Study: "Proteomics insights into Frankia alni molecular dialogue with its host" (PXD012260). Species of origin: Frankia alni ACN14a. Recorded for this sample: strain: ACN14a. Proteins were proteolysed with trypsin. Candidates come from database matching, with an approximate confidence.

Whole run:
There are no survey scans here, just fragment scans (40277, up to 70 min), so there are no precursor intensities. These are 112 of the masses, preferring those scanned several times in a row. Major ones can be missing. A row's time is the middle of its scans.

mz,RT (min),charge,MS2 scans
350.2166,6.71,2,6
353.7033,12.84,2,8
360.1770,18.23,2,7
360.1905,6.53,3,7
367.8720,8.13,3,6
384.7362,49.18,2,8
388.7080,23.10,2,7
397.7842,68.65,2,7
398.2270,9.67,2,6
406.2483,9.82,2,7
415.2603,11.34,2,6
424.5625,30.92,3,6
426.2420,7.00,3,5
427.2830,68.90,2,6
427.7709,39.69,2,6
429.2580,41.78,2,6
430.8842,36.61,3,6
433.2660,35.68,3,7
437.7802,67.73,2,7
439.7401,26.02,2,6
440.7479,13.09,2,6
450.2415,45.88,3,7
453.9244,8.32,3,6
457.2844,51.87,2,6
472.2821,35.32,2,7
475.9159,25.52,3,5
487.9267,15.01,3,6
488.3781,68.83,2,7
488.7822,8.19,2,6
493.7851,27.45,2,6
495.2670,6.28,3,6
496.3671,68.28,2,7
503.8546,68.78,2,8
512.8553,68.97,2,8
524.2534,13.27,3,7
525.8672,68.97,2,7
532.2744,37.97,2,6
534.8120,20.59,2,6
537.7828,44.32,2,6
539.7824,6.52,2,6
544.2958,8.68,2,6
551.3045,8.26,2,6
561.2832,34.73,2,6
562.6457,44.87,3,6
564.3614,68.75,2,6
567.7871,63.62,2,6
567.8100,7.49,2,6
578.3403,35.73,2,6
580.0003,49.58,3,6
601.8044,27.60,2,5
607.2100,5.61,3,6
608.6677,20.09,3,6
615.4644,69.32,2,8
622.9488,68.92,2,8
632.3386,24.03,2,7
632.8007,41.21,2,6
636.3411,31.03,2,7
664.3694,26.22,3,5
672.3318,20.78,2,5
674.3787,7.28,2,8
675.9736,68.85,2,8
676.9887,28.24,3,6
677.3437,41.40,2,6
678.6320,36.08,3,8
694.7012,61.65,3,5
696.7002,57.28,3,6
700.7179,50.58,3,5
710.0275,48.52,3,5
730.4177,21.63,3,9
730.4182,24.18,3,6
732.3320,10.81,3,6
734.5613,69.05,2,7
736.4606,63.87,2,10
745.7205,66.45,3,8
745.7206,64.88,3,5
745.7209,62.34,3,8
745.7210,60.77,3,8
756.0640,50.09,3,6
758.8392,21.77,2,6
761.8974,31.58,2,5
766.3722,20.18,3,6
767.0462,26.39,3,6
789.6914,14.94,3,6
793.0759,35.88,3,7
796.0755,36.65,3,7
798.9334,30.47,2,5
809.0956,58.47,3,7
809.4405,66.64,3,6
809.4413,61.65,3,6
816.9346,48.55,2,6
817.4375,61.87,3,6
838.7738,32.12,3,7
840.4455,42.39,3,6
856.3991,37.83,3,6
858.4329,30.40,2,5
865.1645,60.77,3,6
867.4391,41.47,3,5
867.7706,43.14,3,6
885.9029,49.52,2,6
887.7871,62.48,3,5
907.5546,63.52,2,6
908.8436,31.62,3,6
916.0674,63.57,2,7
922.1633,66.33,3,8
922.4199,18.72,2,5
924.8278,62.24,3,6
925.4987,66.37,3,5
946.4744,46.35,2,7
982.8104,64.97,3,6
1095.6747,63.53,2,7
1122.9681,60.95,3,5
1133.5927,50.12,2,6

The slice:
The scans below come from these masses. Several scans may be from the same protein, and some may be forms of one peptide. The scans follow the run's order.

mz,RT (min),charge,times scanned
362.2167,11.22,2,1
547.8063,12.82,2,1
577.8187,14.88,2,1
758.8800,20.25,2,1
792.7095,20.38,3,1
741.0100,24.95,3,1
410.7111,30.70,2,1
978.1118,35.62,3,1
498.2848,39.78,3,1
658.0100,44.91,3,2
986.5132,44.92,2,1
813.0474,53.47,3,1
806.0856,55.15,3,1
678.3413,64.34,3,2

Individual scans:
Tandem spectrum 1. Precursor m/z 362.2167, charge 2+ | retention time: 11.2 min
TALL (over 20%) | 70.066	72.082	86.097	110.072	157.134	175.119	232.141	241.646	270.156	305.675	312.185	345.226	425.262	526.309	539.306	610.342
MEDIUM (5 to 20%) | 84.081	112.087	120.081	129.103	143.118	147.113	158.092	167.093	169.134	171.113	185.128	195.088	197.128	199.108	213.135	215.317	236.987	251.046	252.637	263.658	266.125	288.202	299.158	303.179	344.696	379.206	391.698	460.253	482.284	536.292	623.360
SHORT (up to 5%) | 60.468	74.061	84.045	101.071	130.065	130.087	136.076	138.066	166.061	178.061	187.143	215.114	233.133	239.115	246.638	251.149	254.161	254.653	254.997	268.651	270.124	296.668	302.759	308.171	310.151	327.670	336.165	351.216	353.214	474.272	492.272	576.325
Marked peaks: {"175.119": "y1 +R", "232.141": "y2 +G", "345.226": "y3 +L", "482.284": "y4 +H", "241.646": "y4 2+", "539.306": "y5 +G", "270.156": "y5 2+", "610.342": "y6 +A", "305.675": "y6 2+", "185.128": "b2 +LA", "379.206": "b4 +GH", "158.092": "y1-NH3", "215.114": "y2-NH3", "233.133": "y4-NH3 2+", "157.134": "a2", "351.216": "a4", "353.214": "parent-H2O 2+", "143.118": "LG-CO internal", "167.093": "GH-CO internal", "171.113": "LG internal", "195.088": "GH internal", "251.149": "HL internal", "266.125": "AGH internal", "308.171": "GHL internal", "86.097": "Imm-L/I", "110.072": "Imm-H", "112.087": "Imm-R-NH3"}
Likeliest peptide: LAGHLGR [very high]
Protein: Mycothiol-dependent maleylpyruvate isomerase metal-binding domain-containing protein (FRAAL5554, Q0REC3)

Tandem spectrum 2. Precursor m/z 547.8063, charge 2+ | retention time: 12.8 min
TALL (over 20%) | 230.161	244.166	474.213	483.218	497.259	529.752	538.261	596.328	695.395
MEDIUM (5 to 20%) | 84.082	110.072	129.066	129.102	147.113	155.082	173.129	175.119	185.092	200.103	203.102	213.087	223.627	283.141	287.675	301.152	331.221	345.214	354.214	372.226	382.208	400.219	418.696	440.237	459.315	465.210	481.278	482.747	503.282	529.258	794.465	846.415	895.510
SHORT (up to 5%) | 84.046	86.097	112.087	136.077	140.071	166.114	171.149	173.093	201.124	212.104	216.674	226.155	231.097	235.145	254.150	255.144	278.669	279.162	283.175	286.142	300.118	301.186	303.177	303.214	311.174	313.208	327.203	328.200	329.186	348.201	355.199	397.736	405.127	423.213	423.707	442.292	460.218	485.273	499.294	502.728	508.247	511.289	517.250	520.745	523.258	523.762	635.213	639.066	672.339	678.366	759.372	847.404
Marked peaks: {"175.119": "y1 +R", "303.177": "y2 +Q", "440.237": "y3 +H", "497.259": "y4 +G", "596.328": "y5 +V", "695.395": "y6 +V", "348.201": "y6 2+", "794.465": "y7 +V", "397.736": "y7 2+", "895.510": "y8 +T", "129.066": "b2 +AG", "200.103": "b3 +A", "301.152": "b4 +T", "400.219": "b5 +V", "499.294": "b6 +V", "423.213": "y3-NH3", "678.366": "y6-NH3", "503.282": "y10-H2O 2+", "283.141": "b4-H2O", "382.208": "b5-H2O", "481.278": "b6-H2O", "372.226": "a5", "84.046": "Imm-Q-NH3", "110.072": "Imm-H", "112.087": "Imm-R-NH3"}
Likeliest peptide: AGATVVVGHQR [very high]
Protein: 3-oxoacyl-[acyl-carrier-protein] reductase (fabG, Q0RHJ9)

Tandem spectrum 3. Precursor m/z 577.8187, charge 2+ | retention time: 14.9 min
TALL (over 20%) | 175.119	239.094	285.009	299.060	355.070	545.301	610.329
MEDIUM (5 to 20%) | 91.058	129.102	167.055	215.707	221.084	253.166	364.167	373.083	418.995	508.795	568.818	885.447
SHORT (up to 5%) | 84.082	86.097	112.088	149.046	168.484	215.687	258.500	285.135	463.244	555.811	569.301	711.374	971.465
Marked peaks: {"175.119": "y1 +R", "545.301": "y5", "885.447": "y9", "610.329": "b6", "711.374": "b7 +T", "253.166": "b2-NH3", "568.818": "parent-H2O 2+", "569.301": "parent-NH3 2+", "86.097": "Imm-L/I", "112.088": "Imm-R-NH3"}
Likeliest peptide: LRGAPDTPTAR [high]
Protein: Acyltransferase (FRAAL3756, Q0RJB3)

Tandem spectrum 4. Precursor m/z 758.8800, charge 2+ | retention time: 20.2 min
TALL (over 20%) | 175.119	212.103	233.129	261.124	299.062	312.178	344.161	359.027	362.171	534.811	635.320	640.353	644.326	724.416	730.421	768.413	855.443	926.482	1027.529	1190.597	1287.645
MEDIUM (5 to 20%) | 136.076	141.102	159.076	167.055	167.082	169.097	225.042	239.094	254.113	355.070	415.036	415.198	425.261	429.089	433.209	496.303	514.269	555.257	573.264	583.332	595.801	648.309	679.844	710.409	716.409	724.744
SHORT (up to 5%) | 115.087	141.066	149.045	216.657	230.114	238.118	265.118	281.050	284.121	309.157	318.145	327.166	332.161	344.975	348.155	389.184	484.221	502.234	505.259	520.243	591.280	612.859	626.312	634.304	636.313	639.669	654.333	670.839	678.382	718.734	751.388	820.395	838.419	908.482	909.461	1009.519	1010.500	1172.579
Marked peaks: {"175.119": "y1 +R", "312.178": "y2 +H", "425.261": "y3 +L", "496.303": "y4 +A", "583.332": "y5 +S", "640.353": "y6 +G", "768.413": "y7 +Q", "855.443": "y8 +S", "926.482": "y9 +A", "1027.529": "y10 +T", "514.269": "y10 2+", "1190.597": "y11 +Y", "595.801": "y11 2+", "1287.645": "y12 +P", "644.326": "y12 2+", "679.844": "y13 2+ +A", "159.076": "b2 +AS", "230.114": "b3 +A", "327.166": "b4 +P", "591.280": "b6 +YT", "751.388": "y7-NH3", "838.419": "y8-NH3", "909.461": "y9-NH3", "1009.519": "y10-H2O", "1010.500": "y10-NH3", "505.259": "y10-H2O 2+", "1172.579": "y11-H2O", "635.320": "y12-H2O 2+", "670.839": "y13-H2O 2+", "141.066": "b2-H2O", "212.103": "b3-H2O", "309.157": "b4-H2O", "573.264": "b6-H2O", "141.102": "AP-CO internal", "169.097": "AP internal", "233.129": "PY-CO internal", "261.124": "PY internal", "265.118": "YT internal", "332.161": "APY internal", "344.161": "PYT-H2O internal", "362.171": "PYT internal", "433.209": "APYT internal", "520.243": "PYTAS internal", "136.076": "Imm-Y"}
Likeliest peptide: ASAPYTASQGSALHR [very high]
Protein: Epimerase, PhzF homolog (FRAAL2403, Q0RN41)

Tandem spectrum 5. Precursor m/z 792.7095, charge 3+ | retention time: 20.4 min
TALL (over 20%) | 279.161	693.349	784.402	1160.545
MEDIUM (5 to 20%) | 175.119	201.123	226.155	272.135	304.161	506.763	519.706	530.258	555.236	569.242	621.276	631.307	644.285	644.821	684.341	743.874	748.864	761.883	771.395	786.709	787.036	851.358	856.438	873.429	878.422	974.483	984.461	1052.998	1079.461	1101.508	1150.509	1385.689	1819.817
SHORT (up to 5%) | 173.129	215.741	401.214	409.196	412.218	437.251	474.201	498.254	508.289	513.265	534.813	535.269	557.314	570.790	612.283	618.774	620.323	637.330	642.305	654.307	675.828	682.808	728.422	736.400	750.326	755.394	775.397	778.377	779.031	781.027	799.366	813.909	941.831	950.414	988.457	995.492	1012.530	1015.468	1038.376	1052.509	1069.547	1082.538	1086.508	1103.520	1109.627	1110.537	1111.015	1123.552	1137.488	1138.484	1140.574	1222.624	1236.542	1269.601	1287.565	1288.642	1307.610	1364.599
Marked peaks: {"175.119": "y1 +R", "304.161": "y2 +E", "401.214": "y3 +P", "557.314": "y4 +R", "279.161": "y4 2+", "1012.530": "y9", "506.763": "y9 2+", "1069.547": "y10 +G", "535.269": "y10 2+", "1140.574": "y11 +A", "570.790": "y11 2+", "620.323": "y12 2+ +V", "778.377": "y15 2+ +C[Carbamidomethyl]GV", "813.909": "y16 2+ +A", "878.422": "y17 2+ +E", "984.461": "y19 2+ +PD", "1052.998": "y20 2+ +H", "272.135": "b2 +RD", "409.196": "b3 +H", "621.276": "b5 +PD", "750.326": "b6 +E", "519.706": "b9 2+ +AC[Carbamidomethyl]G", "1137.488": "b10 +V", "569.242": "b10 2+", "1236.542": "b11 +V", "618.774": "b11 2+", "1364.599": "b13 +AG", "682.808": "b13 2+", "1819.817": "b18", "988.457": "b19 2+ +R", "1101.508": "b21 2+ +PE", "799.366": "y7-NH3", "995.492": "y9-NH3", "498.254": "y9-NH3 2+", "1052.509": "y10-NH3", "1123.552": "y11-NH3", "1222.624": "y12-NH3", "786.709": "parent-H2O 3+", "787.036": "parent-NH3 3+", "1138.484": "b10 13C"}
Likeliest peptide: RDHPDEAC[Carbamidomethyl]GVVAGPVGSDRPER [very high]
Protein: MPN domain-containing protein (FRAAL1498, Q0RQM0)
Probable co-eluting peptide: VTPKGETELTPEER [z=2] - b2 201.123, y4 530.258, y5 631.307, y7 873.429, y8 974.483, y9 1103.520, y10 1160.545, y11 1288.642, y12 1385.689

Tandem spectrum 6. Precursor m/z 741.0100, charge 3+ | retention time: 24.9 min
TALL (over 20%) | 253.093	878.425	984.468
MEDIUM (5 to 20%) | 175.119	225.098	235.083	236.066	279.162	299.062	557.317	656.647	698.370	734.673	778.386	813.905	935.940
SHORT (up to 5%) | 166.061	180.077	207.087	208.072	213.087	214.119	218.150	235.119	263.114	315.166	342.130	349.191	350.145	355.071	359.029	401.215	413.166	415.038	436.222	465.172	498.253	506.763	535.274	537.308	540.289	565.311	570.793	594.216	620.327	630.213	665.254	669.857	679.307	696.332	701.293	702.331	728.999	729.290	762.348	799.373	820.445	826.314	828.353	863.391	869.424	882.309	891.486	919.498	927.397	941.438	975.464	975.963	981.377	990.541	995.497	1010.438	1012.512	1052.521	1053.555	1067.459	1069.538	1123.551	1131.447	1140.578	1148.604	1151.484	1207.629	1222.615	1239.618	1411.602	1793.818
Marked peaks: {"175.119": "y1 +R", "401.215": "y3 +PE", "557.317": "y4 +R", "279.162": "y4 2+", "1012.512": "y9", "506.763": "y9 2+", "1069.538": "y10 +G", "535.274": "y10 2+", "1140.578": "y11 +A", "570.793": "y11 2+", "620.327": "y12 2+ +V", "669.857": "y13 2+ +V", "698.370": "y14 2+ +G", "778.386": "y15 2+ +C[Carbamidomethyl]", "813.905": "y16 2+ +A", "878.425": "y17 2+ +E", "935.940": "y18 2+ +D", "984.468": "y19 2+ +P", "656.647": "y19 3+", "702.331": "y20 3+ +H", "253.093": "b2 +DH", "350.145": "b3 +P", "465.172": "b4 +D", "594.216": "b5 +E", "665.254": "b6 +A", "882.309": "b8 +C[Carbamidomethyl]G", "981.377": "b9 +V", "1151.484": "b11 +VA", "540.289": "y4-NH3", "799.373": "y7-NH3", "995.497": "y9-NH3", "498.253": "y9-NH3 2+", "1052.521": "y10-NH3", "1123.551": "y11-NH3", "1222.615": "y12-NH3", "869.424": "y17-H2O 2+", "975.464": "y19-H2O 2+", "235.083": "b2-H2O", "225.098": "a2", "734.673": "parent-H2O 3+", "213.087": "PD internal", "235.119": "HP internal", "342.130": "PDE internal", "413.166": "PDEA internal", "975.963": "y19-H2O 2+ 13C"}
Likeliest peptide: DHPDEAC[Carbamidomethyl]GVVAGPVGSDRPER selected as M+1 [very high]
Protein: MPN domain-containing protein (FRAAL1498, Q0RQM0)

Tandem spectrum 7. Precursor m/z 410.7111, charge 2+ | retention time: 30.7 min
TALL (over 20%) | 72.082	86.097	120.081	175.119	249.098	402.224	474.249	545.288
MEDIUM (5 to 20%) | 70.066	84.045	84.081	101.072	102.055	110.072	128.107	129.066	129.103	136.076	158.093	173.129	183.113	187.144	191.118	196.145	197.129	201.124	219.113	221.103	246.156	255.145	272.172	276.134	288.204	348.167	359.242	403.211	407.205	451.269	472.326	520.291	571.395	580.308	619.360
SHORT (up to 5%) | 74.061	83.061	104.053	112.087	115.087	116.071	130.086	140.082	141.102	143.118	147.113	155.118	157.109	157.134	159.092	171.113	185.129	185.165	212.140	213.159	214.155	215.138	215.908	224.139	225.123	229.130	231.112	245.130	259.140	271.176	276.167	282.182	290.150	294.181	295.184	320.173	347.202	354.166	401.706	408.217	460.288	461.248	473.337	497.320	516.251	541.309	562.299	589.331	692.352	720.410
Marked peaks: {"175.119": "y1 +R", "272.172": "y2 +P", "403.211": "y3 +M", "474.249": "y4 +A", "545.288": "y5 +A", "692.352": "y6 +F", "129.066": "b2 +GA", "276.134": "b3 +F", "157.109": "y1-H2O", "158.093": "y1-NH3", "255.145": "y2-NH3", "101.072": "a2", "401.706": "parent-H2O 2+", "290.150": "AFA internal", "70.066": "Imm-P", "104.053": "Imm-M", "112.087": "Imm-R-NH3", "120.081": "Imm-F"}
Likeliest peptide: GAFAAMPR [very high]
Protein: Acyltransferase (FRAAL3756, Q0RJB3)

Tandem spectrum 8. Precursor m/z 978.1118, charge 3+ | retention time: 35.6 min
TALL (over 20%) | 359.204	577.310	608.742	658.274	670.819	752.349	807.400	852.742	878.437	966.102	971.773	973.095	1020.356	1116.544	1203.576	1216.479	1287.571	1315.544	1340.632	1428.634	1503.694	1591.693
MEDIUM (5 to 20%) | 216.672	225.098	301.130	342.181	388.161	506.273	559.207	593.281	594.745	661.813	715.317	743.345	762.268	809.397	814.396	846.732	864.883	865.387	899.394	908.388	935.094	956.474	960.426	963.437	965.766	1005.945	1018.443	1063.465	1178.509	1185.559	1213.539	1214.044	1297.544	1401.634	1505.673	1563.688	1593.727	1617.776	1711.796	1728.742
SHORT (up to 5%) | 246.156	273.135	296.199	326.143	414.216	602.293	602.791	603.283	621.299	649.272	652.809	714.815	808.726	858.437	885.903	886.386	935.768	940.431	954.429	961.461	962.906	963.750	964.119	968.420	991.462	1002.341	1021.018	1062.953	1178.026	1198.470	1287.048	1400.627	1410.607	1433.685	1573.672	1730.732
Marked peaks: {"359.204": "y3 +PSR", "506.273": "y4 +F", "577.310": "y5 +A", "807.400": "y7 +TE", "878.437": "y8 +A", "1116.544": "y10 +HT", "1203.576": "y11 +S", "602.293": "y11 2+", "1340.632": "y12 +H", "670.819": "y12 2+", "1503.694": "y13 +Y", "752.349": "y13 2+", "858.437": "y15 2+ +VI", "956.474": "y17 2+ +PV", "1021.018": "y18 2+ +E", "852.742": "y22 3+", "1401.634": "y24 2+ +MD", "762.268": "b6", "1020.356": "b8 +EE", "559.207": "b9 2+ +P", "1216.479": "b10 +V", "608.742": "b10 2+", "1315.544": "b11 +V", "658.274": "b11 2+", "1428.634": "b12 +I", "714.815": "b12 2+", "1591.693": "b13 +Y", "1728.742": "b14 +H", "864.883": "b14 2+", "908.388": "b15 2+ +S", "1062.953": "b18 2+ +HTA", "1178.026": "b20 2+ +TE", "1213.539": "b21 2+ +A", "1287.048": "b22 2+ +F", "342.181": "y3-NH3", "961.461": "y9-H2O", "1185.559": "y11-H2O", "593.281": "y11-H2O 2+", "661.813": "y12-H2O 2+", "743.345": "y13-H2O 2+", "1002.341": "b8-H2O", "1198.470": "b10-H2O", "1297.544": "b11-H2O", "649.272": "b11-H2O 2+", "1410.607": "b12-H2O", "1573.672": "b13-H2O", "899.394": "b15-H2O 2+", "968.420": "b16-NH3 2+", "1018.443": "b17-H2O 2+", "1400.627": "a12", "1563.688": "a13", "971.773": "parent-H2O 3+", "225.098": "HS internal", "273.135": "YH-CO internal", "296.199": "PVV internal", "301.130": "YH internal", "326.143": "SHT internal", "388.161": "YHS internal", "414.216": "IYH internal", "602.791": "y11 2+ 13C", "715.317": "b12 2+ 13C", "865.387": "b14 2+ 13C", "1214.044": "b21 2+ 13C"}
Likeliest peptide: EMDDRDEEPVVIYHSHTATEAFPSR selected as M+1 [very high]
Protein: MPN domain-containing protein (FRAAL1498, Q0RQM0)

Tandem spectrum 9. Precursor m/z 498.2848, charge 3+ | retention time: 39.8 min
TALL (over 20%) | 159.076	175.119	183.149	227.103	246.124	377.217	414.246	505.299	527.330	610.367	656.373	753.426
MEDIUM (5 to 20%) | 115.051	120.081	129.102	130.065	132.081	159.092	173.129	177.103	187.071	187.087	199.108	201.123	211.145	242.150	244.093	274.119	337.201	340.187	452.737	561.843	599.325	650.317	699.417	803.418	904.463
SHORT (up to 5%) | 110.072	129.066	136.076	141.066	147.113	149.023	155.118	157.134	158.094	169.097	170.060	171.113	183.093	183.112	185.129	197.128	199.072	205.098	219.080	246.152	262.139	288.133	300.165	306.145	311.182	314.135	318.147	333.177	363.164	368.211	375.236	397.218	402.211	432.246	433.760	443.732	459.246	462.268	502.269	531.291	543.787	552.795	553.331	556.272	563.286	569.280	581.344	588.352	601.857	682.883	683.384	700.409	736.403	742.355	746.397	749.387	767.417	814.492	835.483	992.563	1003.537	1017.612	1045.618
Marked peaks: {"175.119": "y1 +R", "375.236": "y3 +TV", "699.417": "y6 +PQV", "505.299": "y9 2+ +PGR", "561.843": "y10 2+ +L", "610.367": "y11 2+ +P", "274.119": "b2 +SW", "158.094": "y1-NH3", "992.563": "y9-NH3", "553.331": "y10-NH3 2+", "601.857": "y11-NH3 2+", "246.124": "a2", "311.182": "PGR internal", "159.092": "Imm-W"}
Likeliest peptide: SWPLPGRPQVTVR [very high]
Protein: Acyltransferase (FRAAL3756, Q0RJB3)
Probable co-eluting peptide: DAGFTVTGFHSTVR [z=3] - b2 187.071, b3 244.093, y4 462.268, y5 599.325, y6 746.397, y7 803.418, y8 904.463, y9 1003.537

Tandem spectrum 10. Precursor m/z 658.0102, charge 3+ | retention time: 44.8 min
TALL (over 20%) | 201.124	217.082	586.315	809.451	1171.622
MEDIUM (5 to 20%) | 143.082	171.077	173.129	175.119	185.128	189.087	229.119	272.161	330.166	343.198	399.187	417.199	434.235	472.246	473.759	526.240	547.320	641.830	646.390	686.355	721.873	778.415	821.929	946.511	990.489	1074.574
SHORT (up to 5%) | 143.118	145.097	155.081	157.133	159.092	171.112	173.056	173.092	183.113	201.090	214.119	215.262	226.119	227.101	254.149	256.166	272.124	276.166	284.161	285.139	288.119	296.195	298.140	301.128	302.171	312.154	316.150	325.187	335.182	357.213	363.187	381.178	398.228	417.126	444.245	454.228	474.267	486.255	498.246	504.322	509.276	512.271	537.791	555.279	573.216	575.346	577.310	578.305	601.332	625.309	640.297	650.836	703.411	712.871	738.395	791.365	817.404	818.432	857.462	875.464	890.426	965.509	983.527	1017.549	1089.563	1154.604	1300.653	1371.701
Marked peaks: {"175.119": "y1 +R", "276.166": "y2 +T", "434.235": "y4 +AS", "547.320": "y5 +L", "646.390": "y6 +V", "809.451": "y7 +Y", "946.511": "y8 +H", "473.759": "y8 2+", "1017.549": "y9 +A", "509.276": "y9 2+", "1074.574": "y10 +G", "537.791": "y10 2+", "1171.622": "y11 +P", "586.315": "y11 2+", "650.836": "y12 2+ +E", "1371.701": "y13 +A", "686.355": "y13 2+", "721.873": "y14 2+ +A", "778.415": "y15 2+ +L", "821.929": "y16 2+ +S", "217.082": "b2 +TD", "330.166": "b3 +I", "417.199": "b4 +S", "1154.604": "y11-NH3", "577.310": "y11-H2O 2+", "641.830": "y12-H2O 2+", "712.871": "y14-H2O 2+", "312.154": "b3-H2O", "399.187": "b4-H2O", "512.271": "b5-H2O", "189.087": "a2", "302.171": "a3", "143.082": "AA internal", "155.081": "PG internal", "157.133": "LA-CO internal", "173.129": "IS-CO internal", "183.113": "IS-H2O internal", "185.128": "LA internal", "201.124": "IS internal", "226.119": "PGA internal", "227.101": "EP internal", "229.119": "DI internal", "254.149": "SLA-H2O internal", "256.166": "LAA internal", "272.124": "AAE internal", "272.161": "SLA internal", "298.140": "AEP internal", "301.128": "HY internal", "316.150": "DIS internal", "343.198": "SLAA internal", "526.240": "PGAHY internal", "625.309": "PGAHYV internal"}
Likeliest peptide: TDISLAAEPGAHYVLASTR [very high]
Protein: MPN domain-containing protein (FRAAL1498, Q0RQM0)

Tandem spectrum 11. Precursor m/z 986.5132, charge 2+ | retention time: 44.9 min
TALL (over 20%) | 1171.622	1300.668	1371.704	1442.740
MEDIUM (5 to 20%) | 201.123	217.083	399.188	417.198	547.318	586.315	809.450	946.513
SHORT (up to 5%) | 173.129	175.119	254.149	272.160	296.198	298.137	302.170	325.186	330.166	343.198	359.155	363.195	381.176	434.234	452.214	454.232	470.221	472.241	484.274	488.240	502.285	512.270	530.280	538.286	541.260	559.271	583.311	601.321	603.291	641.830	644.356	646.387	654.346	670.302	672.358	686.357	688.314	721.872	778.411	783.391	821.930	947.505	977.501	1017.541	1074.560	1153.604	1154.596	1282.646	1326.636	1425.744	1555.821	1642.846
The same neutral mass as scan 10, in a different charge state and at about the same time. Recurring here: scan 10's y10, y11, y11 2+, y13, y13 2+, y14 2+, y15 2+ and y16 2+.
Marked peaks: {"175.119": "y1 +R", "363.195": "y3 +ST", "434.234": "y4 +A", "547.318": "y5 +L", "646.387": "y6 +V", "809.450": "y7 +Y", "946.513": "y8 +H", "1017.541": "y9 +A", "1074.560": "y10 +G", "1171.622": "y11 +P", "586.315": "y11 2+", "1300.668": "y12 +E", "1371.704": "y13 +A", "686.357": "y13 2+", "1442.740": "y14 +A", "721.872": "y14 2+", "1555.821": "y15 +L", "778.411": "y15 2+", "1642.846": "y16 +S", "821.930": "y16 2+", "217.083": "b2 +TD", "330.166": "b3 +I", "417.198": "b4 +S", "530.280": "b5 +L", "601.321": "b6 +A", "672.358": "b7 +A", "1326.636": "b13", "1153.604": "y11-H2O", "1154.596": "y11-NH3", "1282.646": "y12-H2O", "641.830": "y12-H2O 2+", "399.188": "b4-H2O", "512.270": "b5-H2O", "583.311": "b6-H2O", "654.346": "b7-H2O", "783.391": "b8-H2O", "302.170": "a3", "502.285": "a5", "644.356": "a7", "977.501": "parent-H2O 2+", "173.129": "IS-CO internal", "201.123": "IS internal", "254.149": "SLA-H2O internal", "272.160": "SLA internal", "298.137": "AEP internal", "343.198": "SLAA internal"}
Likeliest peptide: TDISLAAEPGAHYVLASTR [very high]
Protein: MPN domain-containing protein (FRAAL1498, Q0RQM0)

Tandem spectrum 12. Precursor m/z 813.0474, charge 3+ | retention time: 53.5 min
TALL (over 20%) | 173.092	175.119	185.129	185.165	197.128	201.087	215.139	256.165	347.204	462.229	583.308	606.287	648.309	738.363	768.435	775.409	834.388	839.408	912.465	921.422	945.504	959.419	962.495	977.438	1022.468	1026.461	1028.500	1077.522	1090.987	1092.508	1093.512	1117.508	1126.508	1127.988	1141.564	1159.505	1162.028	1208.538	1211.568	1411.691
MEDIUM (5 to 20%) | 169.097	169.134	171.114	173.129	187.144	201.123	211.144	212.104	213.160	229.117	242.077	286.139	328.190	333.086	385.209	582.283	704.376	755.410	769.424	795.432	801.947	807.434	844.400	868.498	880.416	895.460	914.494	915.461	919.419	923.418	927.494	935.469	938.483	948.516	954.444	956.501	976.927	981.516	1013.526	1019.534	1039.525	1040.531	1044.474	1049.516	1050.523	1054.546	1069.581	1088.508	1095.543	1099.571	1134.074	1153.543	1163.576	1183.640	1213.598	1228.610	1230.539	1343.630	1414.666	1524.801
Marked peaks: {"175.119": "y1 +R", "347.204": "y3 +AT", "462.229": "y4 +D", "648.309": "y5 +W", "834.388": "y6 +W", "921.422": "y7 +S", "1022.468": "y8 +T", "1093.512": "y9 +A", "1208.538": "y10 +D", "919.419": "y15 2+", "976.927": "y16 2+ +D", "1026.461": "y17 2+ +V", "1090.987": "y18 2+ +E", "1126.508": "y19 2+ +A", "1162.028": "y20 2+ +A", "185.129": "b2 +LA", "256.165": "b3 +A", "385.209": "b4 +E", "755.410": "b7 +VDR", "868.498": "b8 +L", "1099.571": "b10 +C[Carbamidomethyl]A", "1228.610": "b11 +E", "1343.630": "b12 +D", "1414.666": "b13 +A", "1117.508": "y19-H2O 2+", "1211.568": "b11-NH3", "606.287": "b11-NH3 2+", "173.092": "AT internal", "201.087": "AE internal", "201.123": "EV-CO internal", "229.117": "EV internal"}
Likeliest peptide: LAAEVDRLC[Carbamidomethyl]AEDATSWWDATR selected as M+1 [very high]
Protein: Acyltransferase (FRAAL3756, Q0RJB3)

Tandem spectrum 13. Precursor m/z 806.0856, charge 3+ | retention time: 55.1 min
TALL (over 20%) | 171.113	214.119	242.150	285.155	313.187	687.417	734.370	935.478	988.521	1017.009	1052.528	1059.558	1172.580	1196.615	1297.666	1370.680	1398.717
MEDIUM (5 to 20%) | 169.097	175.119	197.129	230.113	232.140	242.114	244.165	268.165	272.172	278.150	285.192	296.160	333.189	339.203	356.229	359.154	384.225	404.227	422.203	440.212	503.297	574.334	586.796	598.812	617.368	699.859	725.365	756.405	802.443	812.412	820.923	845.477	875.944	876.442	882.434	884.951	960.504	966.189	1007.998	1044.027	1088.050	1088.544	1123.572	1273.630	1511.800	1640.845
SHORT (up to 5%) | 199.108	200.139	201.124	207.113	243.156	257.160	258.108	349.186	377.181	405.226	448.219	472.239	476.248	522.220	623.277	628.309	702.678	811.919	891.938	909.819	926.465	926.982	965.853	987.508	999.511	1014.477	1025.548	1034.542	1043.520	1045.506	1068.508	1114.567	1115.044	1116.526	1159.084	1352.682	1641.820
Marked peaks: {"175.119": "y1 +R", "232.140": "y2 +G", "333.189": "y3 +T", "404.227": "y4 +A", "503.297": "y5 +V", "574.334": "y6 +A", "687.417": "y7 +L", "802.443": "y8 +D", "988.521": "y9 +W", "1059.558": "y10 +A", "1196.615": "y11 +H", "598.812": "y11 2+", "1297.666": "y12 +T", "1398.717": "y13 +T", "699.859": "y13 2+", "1511.800": "y14 +L", "756.405": "y14 2+", "1640.845": "y15 +E", "820.923": "y15 2+", "884.951": "y16 2+ +Q", "935.478": "y17 2+ +T", "1017.009": "y18 2+ +Y", "1052.528": "y19 2+ +A", "1088.050": "y20 2+ +A", "1123.572": "y21 2+ +A", "1159.084": "y22 2+ +A", "171.113": "b2 +VA", "242.150": "b3 +A", "313.187": "b4 +A", "384.225": "b5 +A", "811.919": "y15-H2O 2+", "812.412": "y15-NH3 2+", "875.944": "y16-H2O 2+", "876.442": "y16-NH3 2+", "926.465": "y17-H2O 2+", "1007.998": "y18-H2O 2+", "1043.520": "y19-H2O 2+", "1114.567": "y21-H2O 2+", "1115.044": "y21-NH3 2+", "285.192": "a4", "356.229": "a5", "214.119": "AAA internal", "230.113": "TQ internal", "258.108": "QE internal", "285.155": "AAAA internal", "359.154": "TQE internal", "377.181": "AAAY internal", "472.239": "TQEL internal", "522.220": "YTQE internal", "1044.027": "y19-H2O 2+ 13C", "1088.544": "y20 2+ 13C"}
Likeliest peptide: VAAAAYTQELTTHAWDLAVATGR [high]
Protein: Mycothiol-dependent maleylpyruvate isomerase metal-binding domain-containing protein (FRAAL5554, Q0REC3)
Probable co-eluting peptide: SGPPTPDDLDELLSR [z=2] - b3 242.114, b5 440.212, y7 845.477, y8 960.504, y10 1172.580, y11 1273.630, y12 1370.680

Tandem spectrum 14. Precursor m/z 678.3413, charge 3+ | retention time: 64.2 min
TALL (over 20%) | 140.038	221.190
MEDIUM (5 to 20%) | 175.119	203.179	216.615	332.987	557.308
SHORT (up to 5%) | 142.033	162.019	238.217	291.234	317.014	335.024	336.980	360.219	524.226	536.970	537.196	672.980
Marked peaks: none
Likeliest peptide: unassigned

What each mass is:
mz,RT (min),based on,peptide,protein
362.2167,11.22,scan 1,LAGHLGR,Mycothiol-dependent maleylpyruvate isomerase metal-binding domain-containing protein (Q0REC3)
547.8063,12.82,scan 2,AGATVVVGHQR,fabG
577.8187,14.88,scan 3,LRGAPDTPTAR,Acyltransferase (Q0RJB3)
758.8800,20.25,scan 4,ASAPYTASQGSALHR,"Epimerase, PhzF homolog (Q0RN41)"
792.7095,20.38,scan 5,RDHPDEAC[Carbamidomethyl]GVVAGPVGSDRPER,MPN domain-containing protein (Q0RQM0)
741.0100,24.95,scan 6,DHPDEAC[Carbamidomethyl]GVVAGPVGSDRPER selected as M+1,MPN domain-containing protein (Q0RQM0)
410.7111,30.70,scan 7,GAFAAMPR,Acyltransferase (Q0RJB3)
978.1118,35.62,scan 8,EMDDRDEEPVVIYHSHTATEAFPSR selected as M+1,MPN domain-containing protein (Q0RQM0)
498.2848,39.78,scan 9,SWPLPGRPQVTVR,Acyltransferase (Q0RJB3)
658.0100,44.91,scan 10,TDISLAAEPGAHYVLASTR,MPN domain-containing protein (Q0RQM0)
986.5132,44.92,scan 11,TDISLAAEPGAHYVLASTR,MPN domain-containing protein (Q0RQM0)
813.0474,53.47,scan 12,LAAEVDRLC[Carbamidomethyl]AEDATSWWDATR selected as M+1,Acyltransferase (Q0RJB3)
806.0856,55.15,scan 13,VAAAAYTQELTTHAWDLAVATGR,Mycothiol-dependent maleylpyruvate isomerase metal-binding domain-containing protein (Q0REC3)
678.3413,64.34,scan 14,unknown,-

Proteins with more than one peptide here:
- Scans 1 and 13: 2 peptides of Mycothiol-dependent maleylpyruvate isomerase metal-binding domain-containing protein (FRAAL5554, Q0REC3). These scans cover residues 115-137 and 183-189 of its 192 residues.
- Scans 3, 7, 9 and 12: 4 peptides of Acyltransferase (FRAAL3756, Q0RJB3). These scans cover residues 142-149, 152-164, 184-204 and 329-339 of its 361 residues.
- Scans 5, 6, 8, 10 and 11: 4 peptides of MPN domain-containing protein (FRAAL1498, Q0RQM0). These scans cover residues 18-39 and 66-109 of its 134 residues.